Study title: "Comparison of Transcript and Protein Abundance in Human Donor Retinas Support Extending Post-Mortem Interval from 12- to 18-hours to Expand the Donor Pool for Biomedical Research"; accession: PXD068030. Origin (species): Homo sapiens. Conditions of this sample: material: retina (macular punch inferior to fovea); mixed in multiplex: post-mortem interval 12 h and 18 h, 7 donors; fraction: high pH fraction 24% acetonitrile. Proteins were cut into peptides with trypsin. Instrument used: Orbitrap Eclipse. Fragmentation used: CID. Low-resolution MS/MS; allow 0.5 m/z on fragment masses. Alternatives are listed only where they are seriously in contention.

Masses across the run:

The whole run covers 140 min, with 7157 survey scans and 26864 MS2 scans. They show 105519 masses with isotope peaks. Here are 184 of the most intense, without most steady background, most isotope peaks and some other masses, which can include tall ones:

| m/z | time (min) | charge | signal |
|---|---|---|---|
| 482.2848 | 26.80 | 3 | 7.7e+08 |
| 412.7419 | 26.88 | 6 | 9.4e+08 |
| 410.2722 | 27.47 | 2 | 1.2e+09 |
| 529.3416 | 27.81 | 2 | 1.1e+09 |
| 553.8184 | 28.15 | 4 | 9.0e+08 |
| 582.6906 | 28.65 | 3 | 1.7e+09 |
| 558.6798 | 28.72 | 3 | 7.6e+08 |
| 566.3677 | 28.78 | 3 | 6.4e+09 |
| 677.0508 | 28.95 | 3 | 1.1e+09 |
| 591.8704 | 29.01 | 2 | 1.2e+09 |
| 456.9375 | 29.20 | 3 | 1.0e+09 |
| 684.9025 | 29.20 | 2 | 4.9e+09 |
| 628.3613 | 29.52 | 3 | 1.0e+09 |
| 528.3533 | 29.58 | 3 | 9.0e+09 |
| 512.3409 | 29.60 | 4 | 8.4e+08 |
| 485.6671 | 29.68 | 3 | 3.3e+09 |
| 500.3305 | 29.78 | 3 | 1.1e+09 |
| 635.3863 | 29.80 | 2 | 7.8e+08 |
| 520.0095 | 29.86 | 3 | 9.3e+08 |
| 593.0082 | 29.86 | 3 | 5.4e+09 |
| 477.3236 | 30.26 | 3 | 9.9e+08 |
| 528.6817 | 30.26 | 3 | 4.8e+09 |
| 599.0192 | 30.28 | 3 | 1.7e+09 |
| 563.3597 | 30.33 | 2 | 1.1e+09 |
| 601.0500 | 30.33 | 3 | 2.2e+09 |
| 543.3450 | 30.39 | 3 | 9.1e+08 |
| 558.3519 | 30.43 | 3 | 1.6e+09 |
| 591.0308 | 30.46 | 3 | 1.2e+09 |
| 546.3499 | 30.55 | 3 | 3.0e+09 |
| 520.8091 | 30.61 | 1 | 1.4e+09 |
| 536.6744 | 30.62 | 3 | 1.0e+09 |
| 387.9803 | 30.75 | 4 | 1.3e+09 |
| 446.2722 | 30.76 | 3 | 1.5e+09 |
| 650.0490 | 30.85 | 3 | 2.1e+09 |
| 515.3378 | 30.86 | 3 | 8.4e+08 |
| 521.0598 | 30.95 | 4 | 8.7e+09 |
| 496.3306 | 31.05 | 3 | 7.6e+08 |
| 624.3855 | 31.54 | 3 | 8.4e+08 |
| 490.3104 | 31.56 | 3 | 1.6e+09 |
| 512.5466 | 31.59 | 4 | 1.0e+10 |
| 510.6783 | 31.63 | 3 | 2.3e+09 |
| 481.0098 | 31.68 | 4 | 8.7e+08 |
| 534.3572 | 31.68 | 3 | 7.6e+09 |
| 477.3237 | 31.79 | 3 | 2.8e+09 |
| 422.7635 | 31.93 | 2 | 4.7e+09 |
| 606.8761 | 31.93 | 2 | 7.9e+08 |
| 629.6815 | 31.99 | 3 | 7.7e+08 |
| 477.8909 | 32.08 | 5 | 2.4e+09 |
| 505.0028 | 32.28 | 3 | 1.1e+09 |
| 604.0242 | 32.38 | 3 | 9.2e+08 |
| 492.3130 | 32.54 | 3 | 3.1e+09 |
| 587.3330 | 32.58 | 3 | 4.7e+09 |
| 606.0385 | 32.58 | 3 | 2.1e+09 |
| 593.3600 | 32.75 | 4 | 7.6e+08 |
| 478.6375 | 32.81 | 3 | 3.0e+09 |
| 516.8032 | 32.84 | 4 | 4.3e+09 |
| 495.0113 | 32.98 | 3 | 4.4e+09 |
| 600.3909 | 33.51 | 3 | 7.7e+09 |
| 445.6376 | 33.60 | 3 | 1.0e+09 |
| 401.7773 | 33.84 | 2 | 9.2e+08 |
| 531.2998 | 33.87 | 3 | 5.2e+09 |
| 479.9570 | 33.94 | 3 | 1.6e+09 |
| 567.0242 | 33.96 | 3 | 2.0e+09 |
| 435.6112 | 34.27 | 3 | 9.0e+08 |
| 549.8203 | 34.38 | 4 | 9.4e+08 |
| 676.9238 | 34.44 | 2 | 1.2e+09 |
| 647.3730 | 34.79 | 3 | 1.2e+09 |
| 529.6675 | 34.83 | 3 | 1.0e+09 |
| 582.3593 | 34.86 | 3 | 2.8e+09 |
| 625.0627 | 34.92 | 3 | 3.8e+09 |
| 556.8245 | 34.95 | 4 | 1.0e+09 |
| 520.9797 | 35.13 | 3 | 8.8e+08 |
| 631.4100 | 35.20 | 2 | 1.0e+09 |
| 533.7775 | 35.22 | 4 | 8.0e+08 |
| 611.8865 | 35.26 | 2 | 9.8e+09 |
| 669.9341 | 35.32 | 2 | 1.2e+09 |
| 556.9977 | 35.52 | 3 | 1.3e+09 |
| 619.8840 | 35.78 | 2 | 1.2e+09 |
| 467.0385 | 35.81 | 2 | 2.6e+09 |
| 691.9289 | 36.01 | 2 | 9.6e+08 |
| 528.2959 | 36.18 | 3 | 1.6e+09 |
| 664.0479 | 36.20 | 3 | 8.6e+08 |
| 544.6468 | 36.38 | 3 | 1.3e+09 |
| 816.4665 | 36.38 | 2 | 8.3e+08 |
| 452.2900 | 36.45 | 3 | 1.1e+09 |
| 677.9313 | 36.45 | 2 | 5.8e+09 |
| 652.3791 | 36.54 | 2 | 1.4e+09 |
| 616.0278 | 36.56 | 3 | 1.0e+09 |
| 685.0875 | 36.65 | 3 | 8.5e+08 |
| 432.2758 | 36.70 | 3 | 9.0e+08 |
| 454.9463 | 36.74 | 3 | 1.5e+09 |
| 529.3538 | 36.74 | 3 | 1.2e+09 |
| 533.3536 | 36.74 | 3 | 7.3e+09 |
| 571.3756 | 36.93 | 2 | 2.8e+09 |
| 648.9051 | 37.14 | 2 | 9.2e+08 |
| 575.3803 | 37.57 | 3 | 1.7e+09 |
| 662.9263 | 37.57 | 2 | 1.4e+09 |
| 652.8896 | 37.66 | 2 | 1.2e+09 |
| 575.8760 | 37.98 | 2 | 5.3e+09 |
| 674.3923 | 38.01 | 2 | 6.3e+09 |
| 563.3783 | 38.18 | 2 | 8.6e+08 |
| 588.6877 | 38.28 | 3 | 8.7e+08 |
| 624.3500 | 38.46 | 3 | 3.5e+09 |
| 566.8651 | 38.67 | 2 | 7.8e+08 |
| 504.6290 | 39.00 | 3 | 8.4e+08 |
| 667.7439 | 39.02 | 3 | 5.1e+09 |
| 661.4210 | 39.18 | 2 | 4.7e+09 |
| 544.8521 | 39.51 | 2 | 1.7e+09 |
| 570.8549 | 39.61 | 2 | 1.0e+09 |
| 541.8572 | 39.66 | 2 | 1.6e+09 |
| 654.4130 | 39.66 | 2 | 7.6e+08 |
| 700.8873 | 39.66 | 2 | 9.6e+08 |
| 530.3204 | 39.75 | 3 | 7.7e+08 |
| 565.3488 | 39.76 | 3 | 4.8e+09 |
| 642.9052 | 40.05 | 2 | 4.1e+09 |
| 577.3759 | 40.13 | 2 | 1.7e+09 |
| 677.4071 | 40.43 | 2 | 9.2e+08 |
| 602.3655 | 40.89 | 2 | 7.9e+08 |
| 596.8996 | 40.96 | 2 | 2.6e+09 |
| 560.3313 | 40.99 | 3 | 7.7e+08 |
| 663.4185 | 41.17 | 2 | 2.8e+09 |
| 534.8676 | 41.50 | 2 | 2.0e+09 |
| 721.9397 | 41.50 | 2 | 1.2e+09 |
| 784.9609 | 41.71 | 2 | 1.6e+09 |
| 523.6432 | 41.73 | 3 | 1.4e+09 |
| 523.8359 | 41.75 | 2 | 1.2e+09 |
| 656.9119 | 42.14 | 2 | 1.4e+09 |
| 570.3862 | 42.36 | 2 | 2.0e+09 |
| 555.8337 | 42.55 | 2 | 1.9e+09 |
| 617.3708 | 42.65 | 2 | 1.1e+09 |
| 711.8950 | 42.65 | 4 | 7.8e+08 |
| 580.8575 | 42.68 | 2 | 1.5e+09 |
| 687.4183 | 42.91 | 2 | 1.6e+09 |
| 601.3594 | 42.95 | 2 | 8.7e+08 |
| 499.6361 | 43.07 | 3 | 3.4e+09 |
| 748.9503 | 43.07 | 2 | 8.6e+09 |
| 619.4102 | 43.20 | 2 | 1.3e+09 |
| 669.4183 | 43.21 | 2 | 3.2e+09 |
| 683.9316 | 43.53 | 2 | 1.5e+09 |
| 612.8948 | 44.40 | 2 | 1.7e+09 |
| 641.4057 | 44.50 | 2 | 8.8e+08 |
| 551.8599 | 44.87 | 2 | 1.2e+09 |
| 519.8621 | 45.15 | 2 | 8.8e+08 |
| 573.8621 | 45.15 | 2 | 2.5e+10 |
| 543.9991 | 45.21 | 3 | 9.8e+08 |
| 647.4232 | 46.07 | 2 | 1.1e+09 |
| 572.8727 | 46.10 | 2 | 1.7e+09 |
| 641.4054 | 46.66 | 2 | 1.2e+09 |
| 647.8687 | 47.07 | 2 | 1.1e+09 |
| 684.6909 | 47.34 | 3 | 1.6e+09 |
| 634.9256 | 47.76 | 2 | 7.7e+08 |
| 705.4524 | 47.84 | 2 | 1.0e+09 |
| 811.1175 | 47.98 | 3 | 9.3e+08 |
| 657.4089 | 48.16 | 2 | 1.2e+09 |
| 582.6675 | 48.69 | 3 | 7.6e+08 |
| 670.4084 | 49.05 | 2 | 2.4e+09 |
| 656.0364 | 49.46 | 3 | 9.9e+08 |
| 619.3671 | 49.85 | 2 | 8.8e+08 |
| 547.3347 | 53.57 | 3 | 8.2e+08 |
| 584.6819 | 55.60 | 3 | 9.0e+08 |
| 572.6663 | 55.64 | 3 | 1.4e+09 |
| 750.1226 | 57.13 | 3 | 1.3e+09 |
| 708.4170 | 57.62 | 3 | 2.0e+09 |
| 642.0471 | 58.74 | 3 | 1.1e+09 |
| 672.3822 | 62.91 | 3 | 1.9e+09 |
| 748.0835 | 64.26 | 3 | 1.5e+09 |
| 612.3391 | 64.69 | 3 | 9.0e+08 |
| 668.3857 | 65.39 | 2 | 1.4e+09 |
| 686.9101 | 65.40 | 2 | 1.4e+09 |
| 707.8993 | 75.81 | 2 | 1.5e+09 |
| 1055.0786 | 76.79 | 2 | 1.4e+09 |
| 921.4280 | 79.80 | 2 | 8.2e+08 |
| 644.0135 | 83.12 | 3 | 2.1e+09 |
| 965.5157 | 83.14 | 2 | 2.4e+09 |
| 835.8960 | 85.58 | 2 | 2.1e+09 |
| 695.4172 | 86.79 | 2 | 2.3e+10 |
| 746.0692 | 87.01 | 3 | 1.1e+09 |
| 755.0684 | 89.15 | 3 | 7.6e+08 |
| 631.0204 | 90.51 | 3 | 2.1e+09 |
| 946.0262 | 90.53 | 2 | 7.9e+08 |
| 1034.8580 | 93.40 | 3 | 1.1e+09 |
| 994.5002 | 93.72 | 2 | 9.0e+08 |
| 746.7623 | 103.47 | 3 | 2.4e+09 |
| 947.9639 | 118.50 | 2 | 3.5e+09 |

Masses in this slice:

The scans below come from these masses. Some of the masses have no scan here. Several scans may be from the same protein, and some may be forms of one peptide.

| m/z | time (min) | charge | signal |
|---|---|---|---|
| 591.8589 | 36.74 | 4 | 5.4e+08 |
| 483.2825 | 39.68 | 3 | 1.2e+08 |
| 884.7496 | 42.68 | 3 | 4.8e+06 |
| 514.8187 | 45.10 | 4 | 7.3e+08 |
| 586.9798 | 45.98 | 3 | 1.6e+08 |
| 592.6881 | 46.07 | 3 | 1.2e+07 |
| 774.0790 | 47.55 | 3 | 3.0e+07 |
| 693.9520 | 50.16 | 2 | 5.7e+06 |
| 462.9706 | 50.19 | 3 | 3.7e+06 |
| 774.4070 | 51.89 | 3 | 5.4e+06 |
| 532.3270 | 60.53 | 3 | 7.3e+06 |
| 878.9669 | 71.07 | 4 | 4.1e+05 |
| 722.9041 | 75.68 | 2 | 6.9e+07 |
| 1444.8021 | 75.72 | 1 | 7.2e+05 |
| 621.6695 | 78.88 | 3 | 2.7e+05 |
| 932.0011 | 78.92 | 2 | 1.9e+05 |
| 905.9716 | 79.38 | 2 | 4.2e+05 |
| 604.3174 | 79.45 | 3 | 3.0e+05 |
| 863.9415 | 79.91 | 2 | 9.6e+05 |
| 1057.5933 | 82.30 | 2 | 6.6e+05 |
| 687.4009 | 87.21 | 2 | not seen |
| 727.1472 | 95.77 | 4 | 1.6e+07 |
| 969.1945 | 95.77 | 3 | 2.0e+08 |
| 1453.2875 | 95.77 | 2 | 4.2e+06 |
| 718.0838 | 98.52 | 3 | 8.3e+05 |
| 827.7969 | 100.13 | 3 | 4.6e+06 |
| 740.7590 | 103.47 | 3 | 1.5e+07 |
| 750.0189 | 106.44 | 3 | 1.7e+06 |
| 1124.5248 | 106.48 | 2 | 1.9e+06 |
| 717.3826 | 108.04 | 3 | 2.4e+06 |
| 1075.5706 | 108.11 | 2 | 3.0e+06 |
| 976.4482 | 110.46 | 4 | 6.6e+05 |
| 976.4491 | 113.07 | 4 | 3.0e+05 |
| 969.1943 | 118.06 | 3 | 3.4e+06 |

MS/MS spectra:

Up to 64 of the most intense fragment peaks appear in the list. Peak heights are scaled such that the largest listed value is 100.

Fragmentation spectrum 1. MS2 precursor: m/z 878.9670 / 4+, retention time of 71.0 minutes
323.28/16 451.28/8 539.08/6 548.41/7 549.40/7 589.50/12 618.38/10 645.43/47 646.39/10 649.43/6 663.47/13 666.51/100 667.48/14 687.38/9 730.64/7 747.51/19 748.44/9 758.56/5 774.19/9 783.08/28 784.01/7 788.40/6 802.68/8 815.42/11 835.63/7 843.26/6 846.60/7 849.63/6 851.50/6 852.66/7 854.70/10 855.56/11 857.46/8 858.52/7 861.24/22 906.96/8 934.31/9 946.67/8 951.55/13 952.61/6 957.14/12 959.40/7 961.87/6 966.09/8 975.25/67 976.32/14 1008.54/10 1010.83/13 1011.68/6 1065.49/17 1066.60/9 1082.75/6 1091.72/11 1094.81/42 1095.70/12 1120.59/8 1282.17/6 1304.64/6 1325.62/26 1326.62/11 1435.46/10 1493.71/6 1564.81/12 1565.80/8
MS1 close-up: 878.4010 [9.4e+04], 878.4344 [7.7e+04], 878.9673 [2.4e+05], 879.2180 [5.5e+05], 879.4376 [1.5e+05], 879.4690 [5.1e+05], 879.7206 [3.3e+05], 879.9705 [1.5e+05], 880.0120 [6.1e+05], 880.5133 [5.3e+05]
Proposed sequence: (+304.21)-GPQSNYGGPYPAAPTFGSQPGPPQPLPPK(+304.21) (99%)
From: Protein transport protein Sec24C (SEC24C, P53992)
Assigned peaks: y3^2 at 323.28; y1 at 451.28; y2 at 548.41; y8^2 at 589.50; y3 at 645.43; b10^2 at 663.47; y10^2 at 666.51; y11^2 at 730.64; b12^2 at 747.51; y4 at 758.56; y12^2 at 774.19; b13^2 at 783.08; b5 at 788.40; y13^2 at 802.68; y5 at 855.56; b16-H2O^2 at 946.67; b6 at 951.55; b6 13C at 952.61; y16-H2O^2 at 966.09; y16^2 at 975.25; b7 at 1008.54; y17^2 at 1010.83; b8 at 1065.49; b8 13C at 1066.60; b19-H2O^2 at 1082.75; b19^2 at 1091.72; y19^2 at 1094.81; y23^2 at 1282.17; b10 at 1325.62; b10 13C at 1326.62; b12 at 1493.71; b13 at 1564.81; b13 13C at 1565.80

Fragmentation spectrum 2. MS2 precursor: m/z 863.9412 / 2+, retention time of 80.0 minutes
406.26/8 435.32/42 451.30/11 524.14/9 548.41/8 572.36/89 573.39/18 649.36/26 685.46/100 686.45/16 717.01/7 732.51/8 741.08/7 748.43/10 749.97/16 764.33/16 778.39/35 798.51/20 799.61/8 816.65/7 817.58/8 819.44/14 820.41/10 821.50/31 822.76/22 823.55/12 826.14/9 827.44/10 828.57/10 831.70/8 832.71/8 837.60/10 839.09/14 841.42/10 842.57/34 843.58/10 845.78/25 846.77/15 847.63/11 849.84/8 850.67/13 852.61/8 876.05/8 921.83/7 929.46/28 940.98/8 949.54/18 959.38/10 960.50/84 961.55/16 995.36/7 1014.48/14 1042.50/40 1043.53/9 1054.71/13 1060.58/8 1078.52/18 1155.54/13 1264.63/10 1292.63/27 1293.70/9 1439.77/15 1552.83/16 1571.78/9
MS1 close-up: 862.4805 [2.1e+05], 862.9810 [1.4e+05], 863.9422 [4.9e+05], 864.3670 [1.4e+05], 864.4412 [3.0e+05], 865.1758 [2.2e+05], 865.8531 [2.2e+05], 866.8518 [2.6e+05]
Proposed sequence: (+304.21)-TQDEC(+47.98)ILHFLR (90%)
From: SWI/SNF complex subunit SMARCC2 (SMARCC2, Q8TAQ2) (or a close relative)
Assigned peaks: b1 at 406.26; y3 at 435.32; y4 at 572.36; y4 13C at 573.39; b3 at 649.36; y5 at 685.46; y5 13C at 686.45; b4 at 778.39; y6 at 798.51; y6 13C at 799.61; b5 at 929.46; y7 at 949.54; a6 at 1014.48; b6 at 1042.50; b6 13C at 1043.53; y8-H2O at 1060.58; y8 at 1078.52; b7 at 1155.54; a8 at 1264.63; b8 at 1292.63; b8 13C at 1293.70; b9 at 1439.77; b10 at 1552.83

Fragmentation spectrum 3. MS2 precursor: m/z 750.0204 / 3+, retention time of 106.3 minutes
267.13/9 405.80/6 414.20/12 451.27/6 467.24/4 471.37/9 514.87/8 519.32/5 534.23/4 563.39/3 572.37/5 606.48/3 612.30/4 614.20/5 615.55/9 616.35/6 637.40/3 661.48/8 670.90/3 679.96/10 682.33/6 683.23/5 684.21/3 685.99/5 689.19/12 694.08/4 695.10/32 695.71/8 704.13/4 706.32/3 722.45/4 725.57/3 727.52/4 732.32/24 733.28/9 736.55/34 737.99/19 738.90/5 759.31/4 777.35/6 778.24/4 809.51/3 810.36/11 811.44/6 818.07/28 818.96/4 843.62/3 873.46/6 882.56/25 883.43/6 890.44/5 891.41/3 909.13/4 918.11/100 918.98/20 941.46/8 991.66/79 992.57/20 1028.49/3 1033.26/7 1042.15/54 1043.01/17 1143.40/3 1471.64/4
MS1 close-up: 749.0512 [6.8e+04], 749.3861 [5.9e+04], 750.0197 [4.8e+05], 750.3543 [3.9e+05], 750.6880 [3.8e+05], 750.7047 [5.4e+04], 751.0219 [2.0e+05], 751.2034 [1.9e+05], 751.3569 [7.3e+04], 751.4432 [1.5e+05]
Proposed sequence: (+304.21)-DVYQMSDSQLYEAFTF (90%)
From: Dihydropyrimidinase-related protein 1 (CRMP1, Q14194)
Assigned peaks: y2 at 267.13; y3 at 414.20; y4-H2O at 467.24; b5^2 at 471.37; b6^2 at 514.87; b2 at 519.32; y5 at 614.20; b8^2 at 615.55; b9-H2O^2 at 670.90; b9^2 at 679.96; b3 at 682.33; b10-H2O^2 at 727.52; b10^2 at 736.55; y6-H2O at 759.31; y6 at 777.35; y6 13C at 778.24; b4 at 810.36; b4 13C at 811.44; b11^2 at 818.07; b12^2 at 882.56; y7 at 890.44; y7 13C at 891.41; b13^2 at 918.11; b5 at 941.46; b14^2 at 991.66; b6 at 1028.49; b15^2 at 1042.15; b7 at 1143.40; b10 at 1471.64

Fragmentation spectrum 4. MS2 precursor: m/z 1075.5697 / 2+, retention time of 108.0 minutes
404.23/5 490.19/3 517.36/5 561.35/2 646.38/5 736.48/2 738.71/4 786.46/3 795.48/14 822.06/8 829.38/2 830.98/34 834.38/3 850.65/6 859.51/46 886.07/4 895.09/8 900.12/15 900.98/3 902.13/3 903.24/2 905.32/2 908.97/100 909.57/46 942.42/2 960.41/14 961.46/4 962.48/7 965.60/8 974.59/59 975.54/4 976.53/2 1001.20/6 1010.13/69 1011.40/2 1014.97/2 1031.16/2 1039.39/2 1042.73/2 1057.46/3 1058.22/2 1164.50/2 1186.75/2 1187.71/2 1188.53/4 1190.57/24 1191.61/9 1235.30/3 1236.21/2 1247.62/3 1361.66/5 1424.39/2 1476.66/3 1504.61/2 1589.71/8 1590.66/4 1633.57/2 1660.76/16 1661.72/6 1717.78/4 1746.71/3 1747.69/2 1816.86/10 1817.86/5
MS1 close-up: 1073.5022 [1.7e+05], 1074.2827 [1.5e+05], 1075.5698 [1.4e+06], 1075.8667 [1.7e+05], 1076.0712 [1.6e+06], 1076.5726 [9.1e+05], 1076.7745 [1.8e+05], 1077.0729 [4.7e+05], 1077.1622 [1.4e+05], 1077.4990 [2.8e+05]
Proposed sequence: (+304.21)-VIESTQDLGNDLAGVMAL (99%)
From: Spectrin beta chain, non-erythrocytic 1 (SPTBN1, Q01082)
Assigned peaks: b1 at 404.23; y5 at 490.19; b2 at 517.36; y6 at 561.35; b3 at 646.38; b5 at 834.38; y10-H2O at 942.42; y10 at 960.41; y10 13C at 961.46; b6 at 962.48; y12 at 1188.53; b8 at 1190.57; b8 13C at 1191.61; b9 at 1247.62; b10 at 1361.66; b11 at 1476.66; y15 at 1504.61; b12 at 1589.71; b12 13C at 1590.66; b13 at 1660.76; b13 13C at 1661.72; b14 at 1717.78; y17 at 1746.71; y17 13C at 1747.69; b15 at 1816.86; b15 13C at 1817.86

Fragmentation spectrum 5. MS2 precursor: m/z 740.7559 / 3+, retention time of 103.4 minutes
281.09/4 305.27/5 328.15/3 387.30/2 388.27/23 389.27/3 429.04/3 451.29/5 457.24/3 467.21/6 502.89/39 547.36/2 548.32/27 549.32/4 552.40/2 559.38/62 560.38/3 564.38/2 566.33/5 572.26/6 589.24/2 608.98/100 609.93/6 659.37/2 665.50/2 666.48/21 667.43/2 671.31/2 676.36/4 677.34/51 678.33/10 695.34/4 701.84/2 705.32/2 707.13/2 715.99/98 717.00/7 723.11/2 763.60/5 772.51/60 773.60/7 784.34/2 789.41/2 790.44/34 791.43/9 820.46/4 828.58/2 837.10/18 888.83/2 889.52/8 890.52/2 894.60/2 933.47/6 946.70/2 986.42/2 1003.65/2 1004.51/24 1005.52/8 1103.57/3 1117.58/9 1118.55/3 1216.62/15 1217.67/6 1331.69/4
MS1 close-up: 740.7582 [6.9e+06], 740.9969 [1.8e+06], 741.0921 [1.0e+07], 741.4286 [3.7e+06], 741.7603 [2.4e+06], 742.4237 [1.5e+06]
Proposed sequence: (+304.21)-EQITLDVLVEMGHK(+304.21) (99%)
From: Poly [ADP-ribose] polymerase tankyrase-2 (TNKS2, Q9H2K2)
Assigned peaks: y1 at 451.29; y6^2 or b6^2 at 502.89; b7^2 at 552.40; y7^2 at 559.38; y8^2 or b8^2 at 608.98; y9^2 at 666.48; b5 at 889.52; b5 13C at 890.52; y6 or b6 at 1004.51; b7 at 1103.57; y7 at 1117.58; y7 13C at 1118.55; y8 or b8 at 1216.62; y9 at 1331.69

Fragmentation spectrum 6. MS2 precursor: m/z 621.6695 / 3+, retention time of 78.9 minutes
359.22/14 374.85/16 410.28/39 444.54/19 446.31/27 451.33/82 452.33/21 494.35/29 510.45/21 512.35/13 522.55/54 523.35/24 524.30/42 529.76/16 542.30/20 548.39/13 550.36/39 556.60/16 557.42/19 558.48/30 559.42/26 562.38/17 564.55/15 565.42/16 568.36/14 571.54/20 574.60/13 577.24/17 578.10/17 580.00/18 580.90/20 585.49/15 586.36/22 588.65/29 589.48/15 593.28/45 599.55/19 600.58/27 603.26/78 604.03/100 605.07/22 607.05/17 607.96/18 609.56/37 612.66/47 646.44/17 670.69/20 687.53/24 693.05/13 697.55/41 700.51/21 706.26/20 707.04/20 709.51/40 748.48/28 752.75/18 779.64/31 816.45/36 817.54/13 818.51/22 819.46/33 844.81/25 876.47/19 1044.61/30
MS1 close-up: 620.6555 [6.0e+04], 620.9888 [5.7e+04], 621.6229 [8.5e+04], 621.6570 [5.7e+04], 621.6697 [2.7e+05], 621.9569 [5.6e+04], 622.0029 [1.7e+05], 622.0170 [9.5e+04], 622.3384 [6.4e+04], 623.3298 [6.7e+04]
Proposed sequence: (+304.21)-EQWAN(+0.98)LEQLSAIR (95%)
From: Spectrin beta chain, non-erythrocytic 1 (SPTBN1, Q01082)
Assigned peaks: y3 at 359.22; y4 at 446.31; b6^2 at 524.30; y10^2 at 558.48; y5 at 559.42; b2 at 562.38; b7-H2O^2 at 580.00; y6 at 687.53; b9-H2O^2 at 700.51; b9^2 at 709.51; b3 at 748.48; b11-H2O^2 at 779.64; y7 at 816.45; y7 13C at 817.54; b4 at 819.46; y9 at 1044.61

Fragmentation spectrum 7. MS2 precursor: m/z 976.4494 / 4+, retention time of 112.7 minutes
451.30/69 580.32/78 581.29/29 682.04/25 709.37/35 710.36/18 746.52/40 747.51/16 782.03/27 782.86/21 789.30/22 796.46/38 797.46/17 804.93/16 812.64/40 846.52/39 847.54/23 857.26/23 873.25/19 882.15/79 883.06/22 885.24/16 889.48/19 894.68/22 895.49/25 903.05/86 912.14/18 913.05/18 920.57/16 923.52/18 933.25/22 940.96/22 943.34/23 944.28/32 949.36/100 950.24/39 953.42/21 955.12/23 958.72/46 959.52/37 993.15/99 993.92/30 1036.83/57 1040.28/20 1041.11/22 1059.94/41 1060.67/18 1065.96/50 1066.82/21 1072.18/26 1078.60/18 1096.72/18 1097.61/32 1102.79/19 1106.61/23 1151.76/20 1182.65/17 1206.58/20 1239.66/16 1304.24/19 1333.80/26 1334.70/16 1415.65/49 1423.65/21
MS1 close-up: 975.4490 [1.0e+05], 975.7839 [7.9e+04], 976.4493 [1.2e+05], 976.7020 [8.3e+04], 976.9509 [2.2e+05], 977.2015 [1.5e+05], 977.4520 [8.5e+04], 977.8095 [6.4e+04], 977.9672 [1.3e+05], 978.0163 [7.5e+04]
Proposed sequence: (+304.21)-AQQYYFDAAEAEAWMSEQELYMM(+15.99)SEEK(+304.21) (65%) or (+304.21)-AQQYYFDAAEAEAWMSEQELYM(+15.99)MSEEK(+304.21) (20%) or (+304.21)-AQQYYFDAAEAEAWM(+15.99)SEQELYMMSEEK(+304.21) (5%)
From: Spectrin beta chain, non-erythrocytic 1 (SPTBN1, Q01082)
Assigned peaks under the best match: y1 at 451.30; y2 at 580.32; y2 13C at 581.29; y3 at 709.37; y3 13C at 710.36; y4 at 796.46; y4 13C at 797.46; b13^2 at 882.15; y5 at 943.34; y15^2 at 1106.61; y17^2 at 1206.58

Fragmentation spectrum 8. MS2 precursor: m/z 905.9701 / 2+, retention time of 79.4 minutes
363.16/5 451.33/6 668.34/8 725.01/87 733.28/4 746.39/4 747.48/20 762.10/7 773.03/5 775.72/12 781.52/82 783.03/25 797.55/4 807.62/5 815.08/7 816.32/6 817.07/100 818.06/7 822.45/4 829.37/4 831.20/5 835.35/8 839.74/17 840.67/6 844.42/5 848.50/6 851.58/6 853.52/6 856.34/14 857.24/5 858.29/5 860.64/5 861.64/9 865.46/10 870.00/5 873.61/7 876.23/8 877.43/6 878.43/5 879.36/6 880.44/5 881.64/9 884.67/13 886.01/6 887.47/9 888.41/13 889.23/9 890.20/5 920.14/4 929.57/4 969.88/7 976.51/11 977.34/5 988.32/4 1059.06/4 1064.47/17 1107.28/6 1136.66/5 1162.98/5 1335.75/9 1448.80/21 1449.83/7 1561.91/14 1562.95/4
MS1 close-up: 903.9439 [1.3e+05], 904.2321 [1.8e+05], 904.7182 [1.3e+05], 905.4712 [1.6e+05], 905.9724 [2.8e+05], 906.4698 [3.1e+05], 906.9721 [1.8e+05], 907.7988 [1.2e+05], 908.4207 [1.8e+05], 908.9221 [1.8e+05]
Proposed sequence: (+304.21)-DTLITQC(+57.02)AQILAC(+57.02) (90%)
From: Protein transport protein Sec24C (SEC24C, P53992)
Assigned peaks: y3 at 363.16; b4 at 747.48; y7 at 835.35; b5 at 848.50; b6 at 976.51; b6 13C at 977.34; y9 at 1064.47; b7 at 1136.66; b9 at 1335.75; b10 at 1448.80; b10 13C at 1449.83; b11 at 1561.91; b11 13C at 1562.95

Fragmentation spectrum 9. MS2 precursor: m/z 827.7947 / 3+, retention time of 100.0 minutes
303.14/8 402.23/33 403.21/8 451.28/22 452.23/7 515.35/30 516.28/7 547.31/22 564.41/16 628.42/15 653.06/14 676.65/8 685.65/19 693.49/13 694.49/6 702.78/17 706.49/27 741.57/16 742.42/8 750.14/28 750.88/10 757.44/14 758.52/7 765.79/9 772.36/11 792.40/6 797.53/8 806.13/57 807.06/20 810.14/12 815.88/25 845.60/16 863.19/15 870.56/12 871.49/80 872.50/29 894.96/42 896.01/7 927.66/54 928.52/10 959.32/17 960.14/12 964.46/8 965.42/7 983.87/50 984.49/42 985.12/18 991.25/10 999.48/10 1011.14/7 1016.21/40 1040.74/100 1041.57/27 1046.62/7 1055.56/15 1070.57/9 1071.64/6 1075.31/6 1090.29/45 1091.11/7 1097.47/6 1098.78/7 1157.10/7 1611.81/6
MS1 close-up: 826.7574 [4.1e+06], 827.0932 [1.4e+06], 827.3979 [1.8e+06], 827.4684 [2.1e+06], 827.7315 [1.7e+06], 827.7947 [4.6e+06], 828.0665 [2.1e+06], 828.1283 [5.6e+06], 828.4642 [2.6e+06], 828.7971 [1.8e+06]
Proposed sequence: (+304.21)-LEPQVPEQWAELELIVQR (99%)
From: Laminin subunit beta-2 (LAMB2, P55268)
Assigned peaks: y2 at 303.14; y3 at 402.23; y3 13C at 403.21; y4 at 515.35; y4 13C at 516.28; b2 at 547.31; y5 at 628.42; b9^2 at 706.49; y6 at 757.44; y6 13C at 758.52; b4 at 772.36; y13^2 at 806.13; b12^2 at 863.19; y7 at 870.56; b5 at 871.49; b5 13C at 872.50; b13^2 at 927.66; b14^2 at 983.87; y8 at 999.48; b15^2 at 1040.74; y9 at 1070.57; y9 13C at 1071.64; b16^2 at 1090.29; b7 at 1097.47; b11 at 1611.81

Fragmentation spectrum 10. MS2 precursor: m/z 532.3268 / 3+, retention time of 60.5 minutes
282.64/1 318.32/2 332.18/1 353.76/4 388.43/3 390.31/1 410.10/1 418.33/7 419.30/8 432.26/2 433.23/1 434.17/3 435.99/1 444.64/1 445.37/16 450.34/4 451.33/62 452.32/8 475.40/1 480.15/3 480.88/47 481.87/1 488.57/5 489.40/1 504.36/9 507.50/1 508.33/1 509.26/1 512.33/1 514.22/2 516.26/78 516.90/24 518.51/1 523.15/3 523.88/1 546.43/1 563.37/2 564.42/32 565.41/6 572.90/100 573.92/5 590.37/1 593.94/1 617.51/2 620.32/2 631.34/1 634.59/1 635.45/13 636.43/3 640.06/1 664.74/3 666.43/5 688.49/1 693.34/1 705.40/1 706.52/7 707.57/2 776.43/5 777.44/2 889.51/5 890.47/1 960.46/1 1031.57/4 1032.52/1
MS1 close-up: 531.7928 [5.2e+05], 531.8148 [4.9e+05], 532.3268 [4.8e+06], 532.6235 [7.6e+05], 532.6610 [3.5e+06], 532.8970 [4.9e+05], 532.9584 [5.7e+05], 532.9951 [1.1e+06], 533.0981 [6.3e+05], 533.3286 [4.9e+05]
Proposed sequence: (+304.21)-DVN(+0.98)AAIAAIK(+304.21) (70%)
From: Tubulin alpha-4A chain (TUBA4A, P68366), if the peptide is right
Assigned peaks: b6^2 at 445.37; y1 at 451.33; y1 13C at 452.32; b7^2 at 480.88; b8^2 at 516.26; y2 at 564.42; y2 13C at 565.41; b9^2 at 572.90; y3 at 635.45; y3 13C at 636.43; y4 at 706.52; y4 13C at 707.57; b5 at 776.43; b5 13C at 777.44; b6 at 889.51; b6 13C at 890.47; b8 at 1031.57; b8 13C at 1032.52

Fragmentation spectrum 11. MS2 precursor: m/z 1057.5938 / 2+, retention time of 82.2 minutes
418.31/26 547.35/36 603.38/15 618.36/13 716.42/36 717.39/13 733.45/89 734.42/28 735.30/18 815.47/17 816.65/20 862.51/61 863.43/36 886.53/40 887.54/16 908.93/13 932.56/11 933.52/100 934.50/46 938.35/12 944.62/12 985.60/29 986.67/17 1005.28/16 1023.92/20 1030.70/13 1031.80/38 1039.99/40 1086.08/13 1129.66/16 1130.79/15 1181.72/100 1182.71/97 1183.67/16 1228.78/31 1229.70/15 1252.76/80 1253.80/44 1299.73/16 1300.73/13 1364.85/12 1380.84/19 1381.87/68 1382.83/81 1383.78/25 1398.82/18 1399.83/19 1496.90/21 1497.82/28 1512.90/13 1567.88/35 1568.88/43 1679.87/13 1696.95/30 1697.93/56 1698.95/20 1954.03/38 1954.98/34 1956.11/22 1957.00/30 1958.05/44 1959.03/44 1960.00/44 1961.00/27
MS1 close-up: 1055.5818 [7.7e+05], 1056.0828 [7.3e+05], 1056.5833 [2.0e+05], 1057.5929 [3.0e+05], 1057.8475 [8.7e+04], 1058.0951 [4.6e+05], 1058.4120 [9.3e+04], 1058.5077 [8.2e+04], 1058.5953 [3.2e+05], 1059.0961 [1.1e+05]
Proposed sequence: (+304.21)-IEADEAPVVAVLGSGGGLR (99%)
From: Cytosolic phospholipase A2 gamma (PLA2G4C, Q9UP65)
Assigned peaks: b1 at 418.31; b2 at 547.35; y7 at 603.38; b3 at 618.36; y8 at 716.42; y8 13C at 717.39; b4 at 733.45; b4 13C at 734.42; y9 at 815.47; b5 at 862.51; b5 13C at 863.43; y10 at 886.53; y10 13C at 887.54; b6 at 933.52; b6 13C at 934.50; y11 at 985.60; y11 13C at 986.67; b7 at 1030.70; b8 at 1129.66; y13 at 1181.72; b9 at 1228.78; b9 13C at 1229.70; y14 at 1252.76; y14 13C at 1253.80; b10 at 1299.73; b10 13C at 1300.73; y15-NH3 at 1364.85; b11-H2O at 1380.84; y15 at 1381.87; b11 at 1398.82; b11 13C at 1399.83; y16 at 1496.90; y17 at 1567.88; b13 at 1568.88; y18-NH3 at 1679.87; y18 at 1696.95

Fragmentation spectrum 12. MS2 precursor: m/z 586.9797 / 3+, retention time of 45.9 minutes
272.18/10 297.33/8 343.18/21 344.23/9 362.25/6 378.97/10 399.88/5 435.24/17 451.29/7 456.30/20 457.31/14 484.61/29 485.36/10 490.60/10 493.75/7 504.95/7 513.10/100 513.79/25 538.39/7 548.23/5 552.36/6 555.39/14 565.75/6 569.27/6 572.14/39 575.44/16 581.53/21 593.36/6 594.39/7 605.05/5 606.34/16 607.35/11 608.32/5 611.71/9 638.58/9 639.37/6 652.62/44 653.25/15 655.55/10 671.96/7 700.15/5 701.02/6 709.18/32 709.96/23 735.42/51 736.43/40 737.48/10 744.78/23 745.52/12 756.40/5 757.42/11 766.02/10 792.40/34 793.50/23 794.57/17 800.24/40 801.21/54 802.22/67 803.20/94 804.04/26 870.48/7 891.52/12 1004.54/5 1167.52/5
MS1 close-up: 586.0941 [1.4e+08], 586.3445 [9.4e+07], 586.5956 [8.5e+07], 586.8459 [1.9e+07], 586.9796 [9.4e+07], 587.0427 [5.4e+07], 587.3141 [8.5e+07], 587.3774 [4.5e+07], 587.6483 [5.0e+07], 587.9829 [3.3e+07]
Proposed sequence: (+304.21)-GPFEGPNYHIAPR (99%)
From: Medium-wave-sensitive opsin 2 (OPN1MW2, P0DN77) (or a close relative)
Assigned peaks: y2 at 272.18; y5^2 at 297.33; y3 at 343.18; b1 at 362.25; y6^2 at 378.97; y4 at 456.30; y8^2 at 484.61; y9^2 at 513.10; y5 at 593.36; b3 at 606.34; b9^2 at 652.62; b10^2 at 709.18; b4 at 735.42; b11^2 at 744.78; y6 at 756.40; b5 at 792.40; b5 13C at 793.50; y7 at 870.48

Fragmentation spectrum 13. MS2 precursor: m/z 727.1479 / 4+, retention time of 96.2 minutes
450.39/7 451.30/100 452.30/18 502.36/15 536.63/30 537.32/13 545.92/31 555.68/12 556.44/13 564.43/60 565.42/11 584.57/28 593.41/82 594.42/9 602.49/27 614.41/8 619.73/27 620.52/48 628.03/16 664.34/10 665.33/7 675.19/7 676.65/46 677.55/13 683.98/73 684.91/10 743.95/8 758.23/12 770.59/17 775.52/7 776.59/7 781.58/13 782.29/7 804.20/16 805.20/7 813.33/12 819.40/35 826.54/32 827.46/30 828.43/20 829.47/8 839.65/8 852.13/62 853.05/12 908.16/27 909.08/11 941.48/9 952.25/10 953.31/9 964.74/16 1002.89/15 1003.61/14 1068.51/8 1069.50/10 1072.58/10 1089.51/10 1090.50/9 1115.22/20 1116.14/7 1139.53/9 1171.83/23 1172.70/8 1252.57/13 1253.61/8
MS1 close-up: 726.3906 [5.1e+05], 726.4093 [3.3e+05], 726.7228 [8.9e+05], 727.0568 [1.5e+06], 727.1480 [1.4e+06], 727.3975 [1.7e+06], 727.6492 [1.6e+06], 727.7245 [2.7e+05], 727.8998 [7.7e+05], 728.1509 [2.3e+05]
Proposed sequence: (+304.21)-IINDDQSLYADVYLEDGLIK(+304.21) (90%)
From: Dihydropyrimidinase-related protein 1 (CRMP1, Q14194)
Assigned peaks: y1 at 451.30; y1 13C at 452.30; y2 at 564.43; y2 13C at 565.42; y8^2 at 628.03; b9^2 at 683.98; y11^2 at 770.59; b12^2 at 826.54; y12^2 at 852.13; b13^2 at 908.16; y14^2 at 952.25; b14^2 at 964.74; b6 at 1003.61; b7-H2O at 1072.58; b17^2 at 1115.22; b18^2 at 1171.83

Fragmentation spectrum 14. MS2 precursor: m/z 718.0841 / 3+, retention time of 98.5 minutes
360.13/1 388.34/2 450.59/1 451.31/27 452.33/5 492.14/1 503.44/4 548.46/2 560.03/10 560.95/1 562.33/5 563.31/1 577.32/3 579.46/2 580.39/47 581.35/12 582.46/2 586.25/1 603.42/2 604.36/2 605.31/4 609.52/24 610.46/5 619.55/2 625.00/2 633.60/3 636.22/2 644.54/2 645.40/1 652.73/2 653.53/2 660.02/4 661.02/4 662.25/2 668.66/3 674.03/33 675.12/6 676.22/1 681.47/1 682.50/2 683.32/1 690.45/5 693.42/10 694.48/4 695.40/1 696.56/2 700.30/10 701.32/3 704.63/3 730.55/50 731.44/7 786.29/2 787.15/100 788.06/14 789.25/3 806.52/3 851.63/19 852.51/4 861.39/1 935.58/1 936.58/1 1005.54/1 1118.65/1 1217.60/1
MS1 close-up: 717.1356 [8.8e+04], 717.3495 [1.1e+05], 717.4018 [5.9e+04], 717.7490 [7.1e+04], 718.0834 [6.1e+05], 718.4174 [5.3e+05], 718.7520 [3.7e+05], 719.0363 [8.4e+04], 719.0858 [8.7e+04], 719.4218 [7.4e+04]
Proposed sequence: (+304.21)-ESQVQELVELIEK(+304.21) (99%)
From: GTPase IMAP family member 7 (GIMAP7, Q8NHV1)
Assigned peaks: y1 at 451.31; y1 13C at 452.33; b7^2 at 560.03; y2-H2O at 562.33; y2-H2O 13C at 563.31; y2 at 580.39; y2 13C at 581.35; b8^2 at 609.52; b9^2 at 674.03; y3 at 693.42; y3 13C at 694.48; b10^2 at 730.55; b11^2 at 787.15; y4 at 806.52; b12^2 at 851.63

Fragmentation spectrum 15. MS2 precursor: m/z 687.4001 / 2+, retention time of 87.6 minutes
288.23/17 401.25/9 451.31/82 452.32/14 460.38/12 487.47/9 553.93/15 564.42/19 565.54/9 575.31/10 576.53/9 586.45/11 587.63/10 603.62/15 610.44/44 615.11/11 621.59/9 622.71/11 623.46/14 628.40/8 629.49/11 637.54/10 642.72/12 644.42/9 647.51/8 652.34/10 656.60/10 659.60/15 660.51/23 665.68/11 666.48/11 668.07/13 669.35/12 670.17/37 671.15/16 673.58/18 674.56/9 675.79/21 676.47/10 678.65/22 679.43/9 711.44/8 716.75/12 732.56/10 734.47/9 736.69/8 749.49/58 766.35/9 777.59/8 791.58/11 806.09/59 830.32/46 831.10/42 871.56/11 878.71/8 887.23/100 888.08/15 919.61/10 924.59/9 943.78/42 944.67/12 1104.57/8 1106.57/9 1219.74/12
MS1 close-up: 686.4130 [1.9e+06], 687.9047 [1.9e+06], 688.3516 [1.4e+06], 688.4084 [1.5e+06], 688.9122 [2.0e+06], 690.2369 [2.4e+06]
Proposed sequence: no peptide assigned

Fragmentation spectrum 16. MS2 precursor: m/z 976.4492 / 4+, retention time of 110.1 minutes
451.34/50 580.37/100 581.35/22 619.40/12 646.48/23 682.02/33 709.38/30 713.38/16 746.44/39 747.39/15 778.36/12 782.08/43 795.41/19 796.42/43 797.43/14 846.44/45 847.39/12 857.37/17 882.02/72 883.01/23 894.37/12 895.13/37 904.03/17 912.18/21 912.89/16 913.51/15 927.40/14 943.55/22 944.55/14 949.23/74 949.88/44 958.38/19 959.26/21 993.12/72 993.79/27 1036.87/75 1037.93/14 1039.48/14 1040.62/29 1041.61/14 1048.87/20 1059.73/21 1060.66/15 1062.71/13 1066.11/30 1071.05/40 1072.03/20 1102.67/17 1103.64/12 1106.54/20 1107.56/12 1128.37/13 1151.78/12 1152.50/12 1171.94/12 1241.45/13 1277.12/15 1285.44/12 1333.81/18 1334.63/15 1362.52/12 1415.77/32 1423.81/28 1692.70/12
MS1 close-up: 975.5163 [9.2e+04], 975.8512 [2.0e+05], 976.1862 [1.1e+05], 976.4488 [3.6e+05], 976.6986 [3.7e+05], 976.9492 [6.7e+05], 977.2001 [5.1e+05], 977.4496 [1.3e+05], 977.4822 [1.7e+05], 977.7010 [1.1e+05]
Proposed sequence: (+304.21)-AQQYYFDAAEAEAWMSEQELYM(+15.99)MSEEK(+304.21) (45%) or (+304.21)-AQQYYFDAAEAEAWMSEQELYMM(+15.99)SEEK(+304.21) (40%)
From: Spectrin beta chain, non-erythrocytic 1 (SPTBN1, Q01082)
Assigned peaks under the best match: y1 at 451.34; y2 at 580.37; y2 13C at 581.35; y7^2 at 619.40; b9^2 at 682.02; y3 at 709.38; b10^2 at 746.44; b4-NH3 or y4-H2O at 778.36; b11^2 at 782.08; b4 at 795.41; y4 at 796.42; y4 13C at 797.43; b12^2 at 846.44; b13^2 at 882.02; y5 at 927.40; b5 at 958.38; b15^2 at 1040.62; y14^2 at 1071.05; y15^2 at 1106.54; b19^2 at 1277.12; b9 at 1362.52

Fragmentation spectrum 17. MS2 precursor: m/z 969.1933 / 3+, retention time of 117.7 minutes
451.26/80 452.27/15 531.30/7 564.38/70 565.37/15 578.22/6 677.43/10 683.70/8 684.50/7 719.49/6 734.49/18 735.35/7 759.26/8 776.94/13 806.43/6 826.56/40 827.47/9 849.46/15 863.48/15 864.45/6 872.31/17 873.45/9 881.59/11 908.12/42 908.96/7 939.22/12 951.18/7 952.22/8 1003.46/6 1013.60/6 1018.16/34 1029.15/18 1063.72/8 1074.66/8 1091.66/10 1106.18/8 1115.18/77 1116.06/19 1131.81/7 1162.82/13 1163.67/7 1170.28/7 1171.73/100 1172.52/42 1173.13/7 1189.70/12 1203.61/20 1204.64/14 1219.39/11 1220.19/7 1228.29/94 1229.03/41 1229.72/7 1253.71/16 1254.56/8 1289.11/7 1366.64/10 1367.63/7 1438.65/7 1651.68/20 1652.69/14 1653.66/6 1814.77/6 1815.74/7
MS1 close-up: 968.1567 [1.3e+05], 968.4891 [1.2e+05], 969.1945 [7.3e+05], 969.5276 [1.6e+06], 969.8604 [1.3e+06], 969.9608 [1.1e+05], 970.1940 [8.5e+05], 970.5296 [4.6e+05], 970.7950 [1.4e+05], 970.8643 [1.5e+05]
The same neutral mass as scan 13, at another charge, but 21 min later. Shared peaks include that scan's b6, b12^2, b13^2, b17^2, b18^2, y1, y2 and y14^2.
Proposed sequence: (+304.21)-IINDDQSLYADVYLEDGLIK(+304.21) (99%)
From: Dihydropyrimidinase-related protein 1 (CRMP1, Q14194)
Assigned peaks: y1 at 451.26; y1 13C at 452.27; b2 at 531.30; y2 at 564.38; y2 13C at 565.37; y3 at 677.43; b10^2 at 719.49; y4 at 734.49; y4 13C at 735.35; b11^2 at 776.94; b12^2 at 826.56; y5 at 849.46; b13^2 at 908.12; y14^2 at 952.22; b6 at 1003.46; b15^2 at 1029.15; y7-NH3 at 1074.66; y7 at 1091.66; b17-H2O^2 at 1106.18; b17^2 at 1115.18; b18-H2O^2 at 1162.82; b18^2 at 1171.73; b8 at 1203.61; b8 13C at 1204.64; b19^2 at 1228.29; b9 at 1366.64; b9 13C at 1367.63; b12 at 1651.68; b12 13C at 1652.69; b13 at 1814.77; b13 13C at 1815.74

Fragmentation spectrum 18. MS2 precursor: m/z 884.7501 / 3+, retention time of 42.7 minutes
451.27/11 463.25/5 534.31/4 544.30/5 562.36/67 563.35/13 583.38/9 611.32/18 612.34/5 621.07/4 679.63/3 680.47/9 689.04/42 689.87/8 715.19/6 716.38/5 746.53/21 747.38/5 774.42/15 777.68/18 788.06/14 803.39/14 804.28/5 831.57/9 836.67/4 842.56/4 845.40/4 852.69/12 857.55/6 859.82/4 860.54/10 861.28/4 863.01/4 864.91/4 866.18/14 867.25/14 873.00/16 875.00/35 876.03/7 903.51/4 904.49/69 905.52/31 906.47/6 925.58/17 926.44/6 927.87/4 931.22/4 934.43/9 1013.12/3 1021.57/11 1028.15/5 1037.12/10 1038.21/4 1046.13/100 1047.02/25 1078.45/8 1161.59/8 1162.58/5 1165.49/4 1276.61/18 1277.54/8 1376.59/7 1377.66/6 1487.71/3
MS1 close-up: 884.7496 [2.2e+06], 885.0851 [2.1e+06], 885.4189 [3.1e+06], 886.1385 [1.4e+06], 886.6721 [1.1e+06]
Proposed sequence: (+304.21)-GTVPGSTPC(+57.02)DPNSGSC(+57.02)YC(+57.02)K(+304.21) (99%)
From: Laminin subunit beta-2 (LAMB2, P55268)
Assigned peaks: y1 at 451.27; b2 at 463.25; a3 at 534.31; b3-H2O at 544.30; b3 at 562.36; b3 13C at 563.35; y7^2 at 583.38; y2 at 611.32; y2 13C at 612.34; y9^2 at 689.04; y10^2 at 746.53; y3 at 774.42; b13^2 at 788.06; b6 at 803.39; b6 13C at 804.28; b15^2 at 859.82; y12^2 at 875.00; b7 at 904.49; b7 13C at 905.52; y13^2 at 925.58; y4 at 934.43; b17^2 or y5 at 1021.57; y16-H2O^2 at 1037.12; y16^2 at 1046.13; y6 at 1078.45; b9 at 1161.59; b9 13C at 1162.58; y7 at 1165.49; b10 at 1276.61; b10 13C at 1277.54; y9 at 1376.59; y9 13C at 1377.66; b12 at 1487.71

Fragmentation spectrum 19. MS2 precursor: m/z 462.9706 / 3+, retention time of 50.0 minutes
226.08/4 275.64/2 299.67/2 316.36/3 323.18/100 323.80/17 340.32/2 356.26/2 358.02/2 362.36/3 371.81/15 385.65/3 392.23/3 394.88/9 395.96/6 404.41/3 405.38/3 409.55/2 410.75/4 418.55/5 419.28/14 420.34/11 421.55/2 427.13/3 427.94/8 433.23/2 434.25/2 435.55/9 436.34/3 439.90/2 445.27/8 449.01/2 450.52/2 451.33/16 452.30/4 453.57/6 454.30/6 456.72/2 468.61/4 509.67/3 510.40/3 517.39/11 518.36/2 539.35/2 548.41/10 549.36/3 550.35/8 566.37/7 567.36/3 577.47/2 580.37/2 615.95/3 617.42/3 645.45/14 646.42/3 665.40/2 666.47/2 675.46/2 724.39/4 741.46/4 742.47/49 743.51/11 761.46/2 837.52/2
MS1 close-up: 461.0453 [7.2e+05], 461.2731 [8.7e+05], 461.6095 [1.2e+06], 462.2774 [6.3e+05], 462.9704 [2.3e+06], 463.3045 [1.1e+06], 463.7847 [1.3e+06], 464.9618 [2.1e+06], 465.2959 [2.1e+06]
Proposed sequence: (+304.21)-VLPQPPK(+304.21) (99%)
From: Cyclic nucleotide-gated channel beta-1 (CNGB1, Q14028)
Assigned peaks: y3^2 at 323.18; b4^2 at 371.81; b1 at 404.41; y5^2 at 435.55; y1 at 451.33; y1 13C at 452.30; b2 at 517.39; b2 13C at 518.36; y2 at 548.41; y2 13C at 549.36; y3 at 645.45; y3 13C at 646.42; b4 at 742.47; b4 13C at 743.51

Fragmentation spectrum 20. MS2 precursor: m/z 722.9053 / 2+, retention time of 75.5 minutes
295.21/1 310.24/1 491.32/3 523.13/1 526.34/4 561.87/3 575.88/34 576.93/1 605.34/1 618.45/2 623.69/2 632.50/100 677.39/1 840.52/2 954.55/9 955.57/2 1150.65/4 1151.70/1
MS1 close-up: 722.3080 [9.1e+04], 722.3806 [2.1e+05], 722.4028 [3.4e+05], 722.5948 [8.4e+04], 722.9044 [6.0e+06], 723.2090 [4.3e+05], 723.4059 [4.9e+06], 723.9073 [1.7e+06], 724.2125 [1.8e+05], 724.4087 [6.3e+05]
Proposed sequence: (+304.21)-SATIYNPVIY (90%)
From: Medium-wave-sensitive opsin 2 (OPN1MW2, P0DN77) (or a close relative)
Assigned peaks: y2 at 295.21; y4 at 491.32; b4 at 677.39; b5 at 840.52; b6 at 954.55; b6 13C at 955.57; b8 at 1150.65; b8 13C at 1151.70

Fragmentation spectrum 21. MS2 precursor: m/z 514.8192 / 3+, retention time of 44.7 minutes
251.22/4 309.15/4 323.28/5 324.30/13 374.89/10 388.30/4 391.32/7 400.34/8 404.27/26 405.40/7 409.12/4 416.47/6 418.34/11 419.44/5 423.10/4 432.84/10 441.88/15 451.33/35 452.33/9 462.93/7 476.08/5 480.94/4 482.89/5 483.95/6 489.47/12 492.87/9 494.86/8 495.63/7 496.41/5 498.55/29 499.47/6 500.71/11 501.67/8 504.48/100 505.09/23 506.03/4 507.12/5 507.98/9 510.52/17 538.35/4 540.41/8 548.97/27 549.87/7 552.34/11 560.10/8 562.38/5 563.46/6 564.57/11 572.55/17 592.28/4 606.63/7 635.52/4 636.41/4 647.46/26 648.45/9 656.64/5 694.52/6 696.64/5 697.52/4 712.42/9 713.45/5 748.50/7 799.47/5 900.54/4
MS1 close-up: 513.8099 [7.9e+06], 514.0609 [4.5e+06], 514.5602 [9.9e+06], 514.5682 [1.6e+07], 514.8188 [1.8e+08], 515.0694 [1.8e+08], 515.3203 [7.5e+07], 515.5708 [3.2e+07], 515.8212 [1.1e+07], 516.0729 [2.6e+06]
Proposed sequence: unassigned

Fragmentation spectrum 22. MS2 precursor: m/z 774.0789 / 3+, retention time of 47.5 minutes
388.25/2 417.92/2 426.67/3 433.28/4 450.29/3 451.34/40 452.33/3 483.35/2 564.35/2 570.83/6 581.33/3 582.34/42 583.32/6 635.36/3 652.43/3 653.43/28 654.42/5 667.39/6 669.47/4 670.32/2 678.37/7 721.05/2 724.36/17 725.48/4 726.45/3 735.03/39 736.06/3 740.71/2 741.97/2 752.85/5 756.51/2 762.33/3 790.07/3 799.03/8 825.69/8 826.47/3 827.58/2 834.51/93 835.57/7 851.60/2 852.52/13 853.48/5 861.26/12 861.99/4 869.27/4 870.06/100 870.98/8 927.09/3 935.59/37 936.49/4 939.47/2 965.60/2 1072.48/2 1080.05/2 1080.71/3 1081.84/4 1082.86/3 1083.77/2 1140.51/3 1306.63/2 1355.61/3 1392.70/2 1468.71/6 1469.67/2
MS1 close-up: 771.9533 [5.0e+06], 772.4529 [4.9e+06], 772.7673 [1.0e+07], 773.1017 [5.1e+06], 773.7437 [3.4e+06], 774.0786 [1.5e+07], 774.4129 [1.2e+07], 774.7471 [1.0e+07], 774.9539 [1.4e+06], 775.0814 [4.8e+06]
Proposed sequence: (+304.21)-QAYTGNNSSQIQAAMK(+304.21) (99%)
From: Mitochondrial import receptor subunit TOM70 (TOMM70, O94826)
Assigned peaks: y1 at 451.34; y1 13C at 452.33; y2-H2O at 564.35; b8^2 at 570.83; y2 at 582.34; y2 13C at 583.32; y3-H2O at 635.36; y3 at 653.43; y3 13C at 654.42; b3 at 667.39; b10-H2O^2 at 669.47; b10^2 at 678.37; y4 at 724.36; y4 13C at 725.48; b11^2 at 735.03; b12^2 at 799.03; b13-H2O^2 at 825.69; b13^2 or y5-H2O at 834.51; y5 at 852.52; y5 13C at 853.48; b14-H2O^2 at 861.26; b14^2 at 870.06; b15^2 at 935.59; b6 at 939.47; y6 at 965.60; b8 at 1140.51; b10 at 1355.61; b11 at 1468.71; b11 13C at 1469.67

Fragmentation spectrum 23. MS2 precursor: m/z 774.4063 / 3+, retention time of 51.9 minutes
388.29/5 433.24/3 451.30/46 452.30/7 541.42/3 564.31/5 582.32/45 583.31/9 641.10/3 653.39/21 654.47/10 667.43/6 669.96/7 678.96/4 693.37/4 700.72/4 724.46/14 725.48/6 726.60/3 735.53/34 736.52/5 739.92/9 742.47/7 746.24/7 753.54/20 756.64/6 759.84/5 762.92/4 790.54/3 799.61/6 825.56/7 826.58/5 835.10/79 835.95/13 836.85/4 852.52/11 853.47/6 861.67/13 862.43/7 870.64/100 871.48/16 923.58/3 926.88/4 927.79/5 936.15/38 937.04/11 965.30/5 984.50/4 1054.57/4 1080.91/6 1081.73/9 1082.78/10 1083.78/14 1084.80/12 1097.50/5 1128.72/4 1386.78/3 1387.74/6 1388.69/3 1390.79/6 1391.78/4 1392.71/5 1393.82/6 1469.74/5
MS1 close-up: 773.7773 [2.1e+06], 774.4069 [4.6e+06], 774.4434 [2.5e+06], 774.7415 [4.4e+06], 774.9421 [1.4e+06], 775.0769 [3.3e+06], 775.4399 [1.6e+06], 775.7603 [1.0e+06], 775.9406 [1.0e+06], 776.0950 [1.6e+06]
Relative to scan 22, this peptide measures about 0.98 Da heavier. Recurring here: that scan's b3, y1, y2, y3, y4 and y5.
Proposed sequence: (+304.21)-QAYTGN(+0.98)NSSQIQAAMK(+304.21) (55%) or (+304.21)-QAYTGNN(+0.98)SSQIQAAMK(+304.21) (40%)
From: Mitochondrial import receptor subunit TOM70 (TOMM70, O94826)
Assigned peaks under the best match: b1 at 433.24; y1 at 451.30; y1 13C at 452.30; y2-H2O at 564.31; y2 at 582.32; y2 13C at 583.31; y3 at 653.39; y3 13C at 654.47; b3 at 667.43; b10-H2O^2 at 669.96; b10^2 at 678.96; y4 at 724.46; y4 13C at 725.48; b11^2 at 735.53; y11-H2O^2 at 739.92; b5 at 825.56; b13^2 at 835.10; y5 at 852.52; y5 13C at 853.47; b14-H2O^2 at 861.67; b14^2 at 870.64; b15^2 at 936.15; b7 at 1054.57; b11 at 1469.74

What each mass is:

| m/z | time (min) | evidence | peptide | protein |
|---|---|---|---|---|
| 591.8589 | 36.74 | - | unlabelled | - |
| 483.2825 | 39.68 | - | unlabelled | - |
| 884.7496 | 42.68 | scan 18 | (+304.21)-GTVPGSTPC(+57.02)DPNSGSC(+57.02)YC(+57.02)K(+304.21) | LAMB2 |
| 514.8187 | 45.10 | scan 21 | unlabelled | - |
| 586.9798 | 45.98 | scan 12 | (+304.21)-GPFEGPNYHIAPR | OPN1MW2 (or a close relative) |
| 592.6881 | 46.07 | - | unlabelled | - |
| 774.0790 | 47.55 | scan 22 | (+304.21)-QAYTGNNSSQIQAAMK(+304.21) | TOMM70 |
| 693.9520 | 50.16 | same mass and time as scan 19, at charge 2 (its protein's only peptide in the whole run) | (+304.21)-VLPQPPK(+304.21) | CNGB1 (rests on one peptide) |
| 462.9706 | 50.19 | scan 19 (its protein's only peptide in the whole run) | (+304.21)-VLPQPPK(+304.21) | CNGB1 (rests on one peptide) |
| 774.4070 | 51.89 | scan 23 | (+304.21)-QAYTGN(+0.98)NSSQIQAAMK(+304.21) (site uncertain) | TOMM70 |
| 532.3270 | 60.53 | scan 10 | (+304.21)-DVN(+0.98)AAIAAIK(+304.21) (uncertain) | TUBA4A, if the peptide is right |
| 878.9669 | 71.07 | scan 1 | (+304.21)-GPQSNYGGPYPAAPTFGSQPGPPQPLPPK(+304.21) | SEC24C |
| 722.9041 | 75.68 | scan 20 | (+304.21)-SATIYNPVIY | OPN1MW2 (or a close relative) |
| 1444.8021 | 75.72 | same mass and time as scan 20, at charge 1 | (+304.21)-SATIYNPVIY | OPN1MW2 (or a close relative) |
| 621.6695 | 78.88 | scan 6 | (+304.21)-EQWAN(+0.98)LEQLSAIR | SPTBN1 |
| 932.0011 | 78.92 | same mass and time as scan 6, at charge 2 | (+304.21)-EQWAN(+0.98)LEQLSAIR | SPTBN1 |
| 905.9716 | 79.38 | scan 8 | (+304.21)-DTLITQC(+57.02)AQILAC(+57.02) | SEC24C |
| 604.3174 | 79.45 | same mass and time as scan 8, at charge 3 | (+304.21)-DTLITQC(+57.02)AQILAC(+57.02) | SEC24C |
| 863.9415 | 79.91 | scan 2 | (+304.21)-TQDEC(+47.98)ILHFLR | SMARCC2 (or a close relative) |
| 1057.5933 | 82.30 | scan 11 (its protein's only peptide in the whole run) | (+304.21)-IEADEAPVVAVLGSGGGLR | PLA2G4C (rests on one peptide) |
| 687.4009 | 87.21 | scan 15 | unlabelled | - |
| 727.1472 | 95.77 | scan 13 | (+304.21)-IINDDQSLYADVYLEDGLIK(+304.21) | CRMP1 |
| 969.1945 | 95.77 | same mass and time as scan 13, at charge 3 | (+304.21)-IINDDQSLYADVYLEDGLIK(+304.21) | CRMP1 |
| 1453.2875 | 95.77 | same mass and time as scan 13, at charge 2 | (+304.21)-IINDDQSLYADVYLEDGLIK(+304.21) | CRMP1 |
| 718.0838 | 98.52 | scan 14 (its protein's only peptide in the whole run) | (+304.21)-ESQVQELVELIEK(+304.21) | GIMAP7 (rests on one peptide) |
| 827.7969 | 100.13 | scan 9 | (+304.21)-LEPQVPEQWAELELIVQR | LAMB2 |
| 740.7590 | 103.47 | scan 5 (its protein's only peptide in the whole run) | (+304.21)-EQITLDVLVEMGHK(+304.21) | TNKS2 (rests on one peptide) |
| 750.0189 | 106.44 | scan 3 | (+304.21)-DVYQMSDSQLYEAFTF | CRMP1 |
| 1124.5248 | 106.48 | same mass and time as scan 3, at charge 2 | (+304.21)-DVYQMSDSQLYEAFTF | CRMP1 |
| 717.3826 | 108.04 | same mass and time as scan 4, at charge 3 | (+304.21)-VIESTQDLGNDLAGVMAL | SPTBN1 |
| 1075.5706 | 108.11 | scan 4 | (+304.21)-VIESTQDLGNDLAGVMAL | SPTBN1 |
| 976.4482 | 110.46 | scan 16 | (+304.21)-AQQYYFDAAEAEAWMSEQELYM(+15.99)MSEEK(+304.21) (site uncertain) | SPTBN1 |
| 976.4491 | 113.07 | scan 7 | (+304.21)-AQQYYFDAAEAEAWMSEQELYMM(+15.99)SEEK(+304.21) (site uncertain) | SPTBN1 |
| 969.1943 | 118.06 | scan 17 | (+304.21)-IINDDQSLYADVYLEDGLIK(+304.21) | CRMP1 |

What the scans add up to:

- Scans 1 and 8: 2 peptides of Protein transport protein Sec24C (SEC24C, P53992). These scans cover residues 291-319 and 869-881 of its 1094 residues.
- Scans 3, 13 and 17: 2 peptides of Dihydropyrimidinase-related protein 1 (CRMP1, Q14194). These scans cover residues 24-43 and 172-187 of its 572 residues.
- Scans 4, 6, 7 and 16: 3 peptides of Spectrin beta chain, non-erythrocytic 1 (SPTBN1, Q01082). These scans cover residues 724-736, 977-994 and 1594-1620 of its 2364 residues.
- Scans 9 and 18: 2 peptides of Laminin subunit beta-2 (LAMB2, P55268). These scans cover residues 476-494 and 627-644 of its 1798 residues.
- Scans 12 and 20: 2 peptides of Medium-wave-sensitive opsin 2 (OPN1MW2, P0DN77). These scans cover residues 38-50 and 313-322 of its 364 residues. Each could also come from a close relative.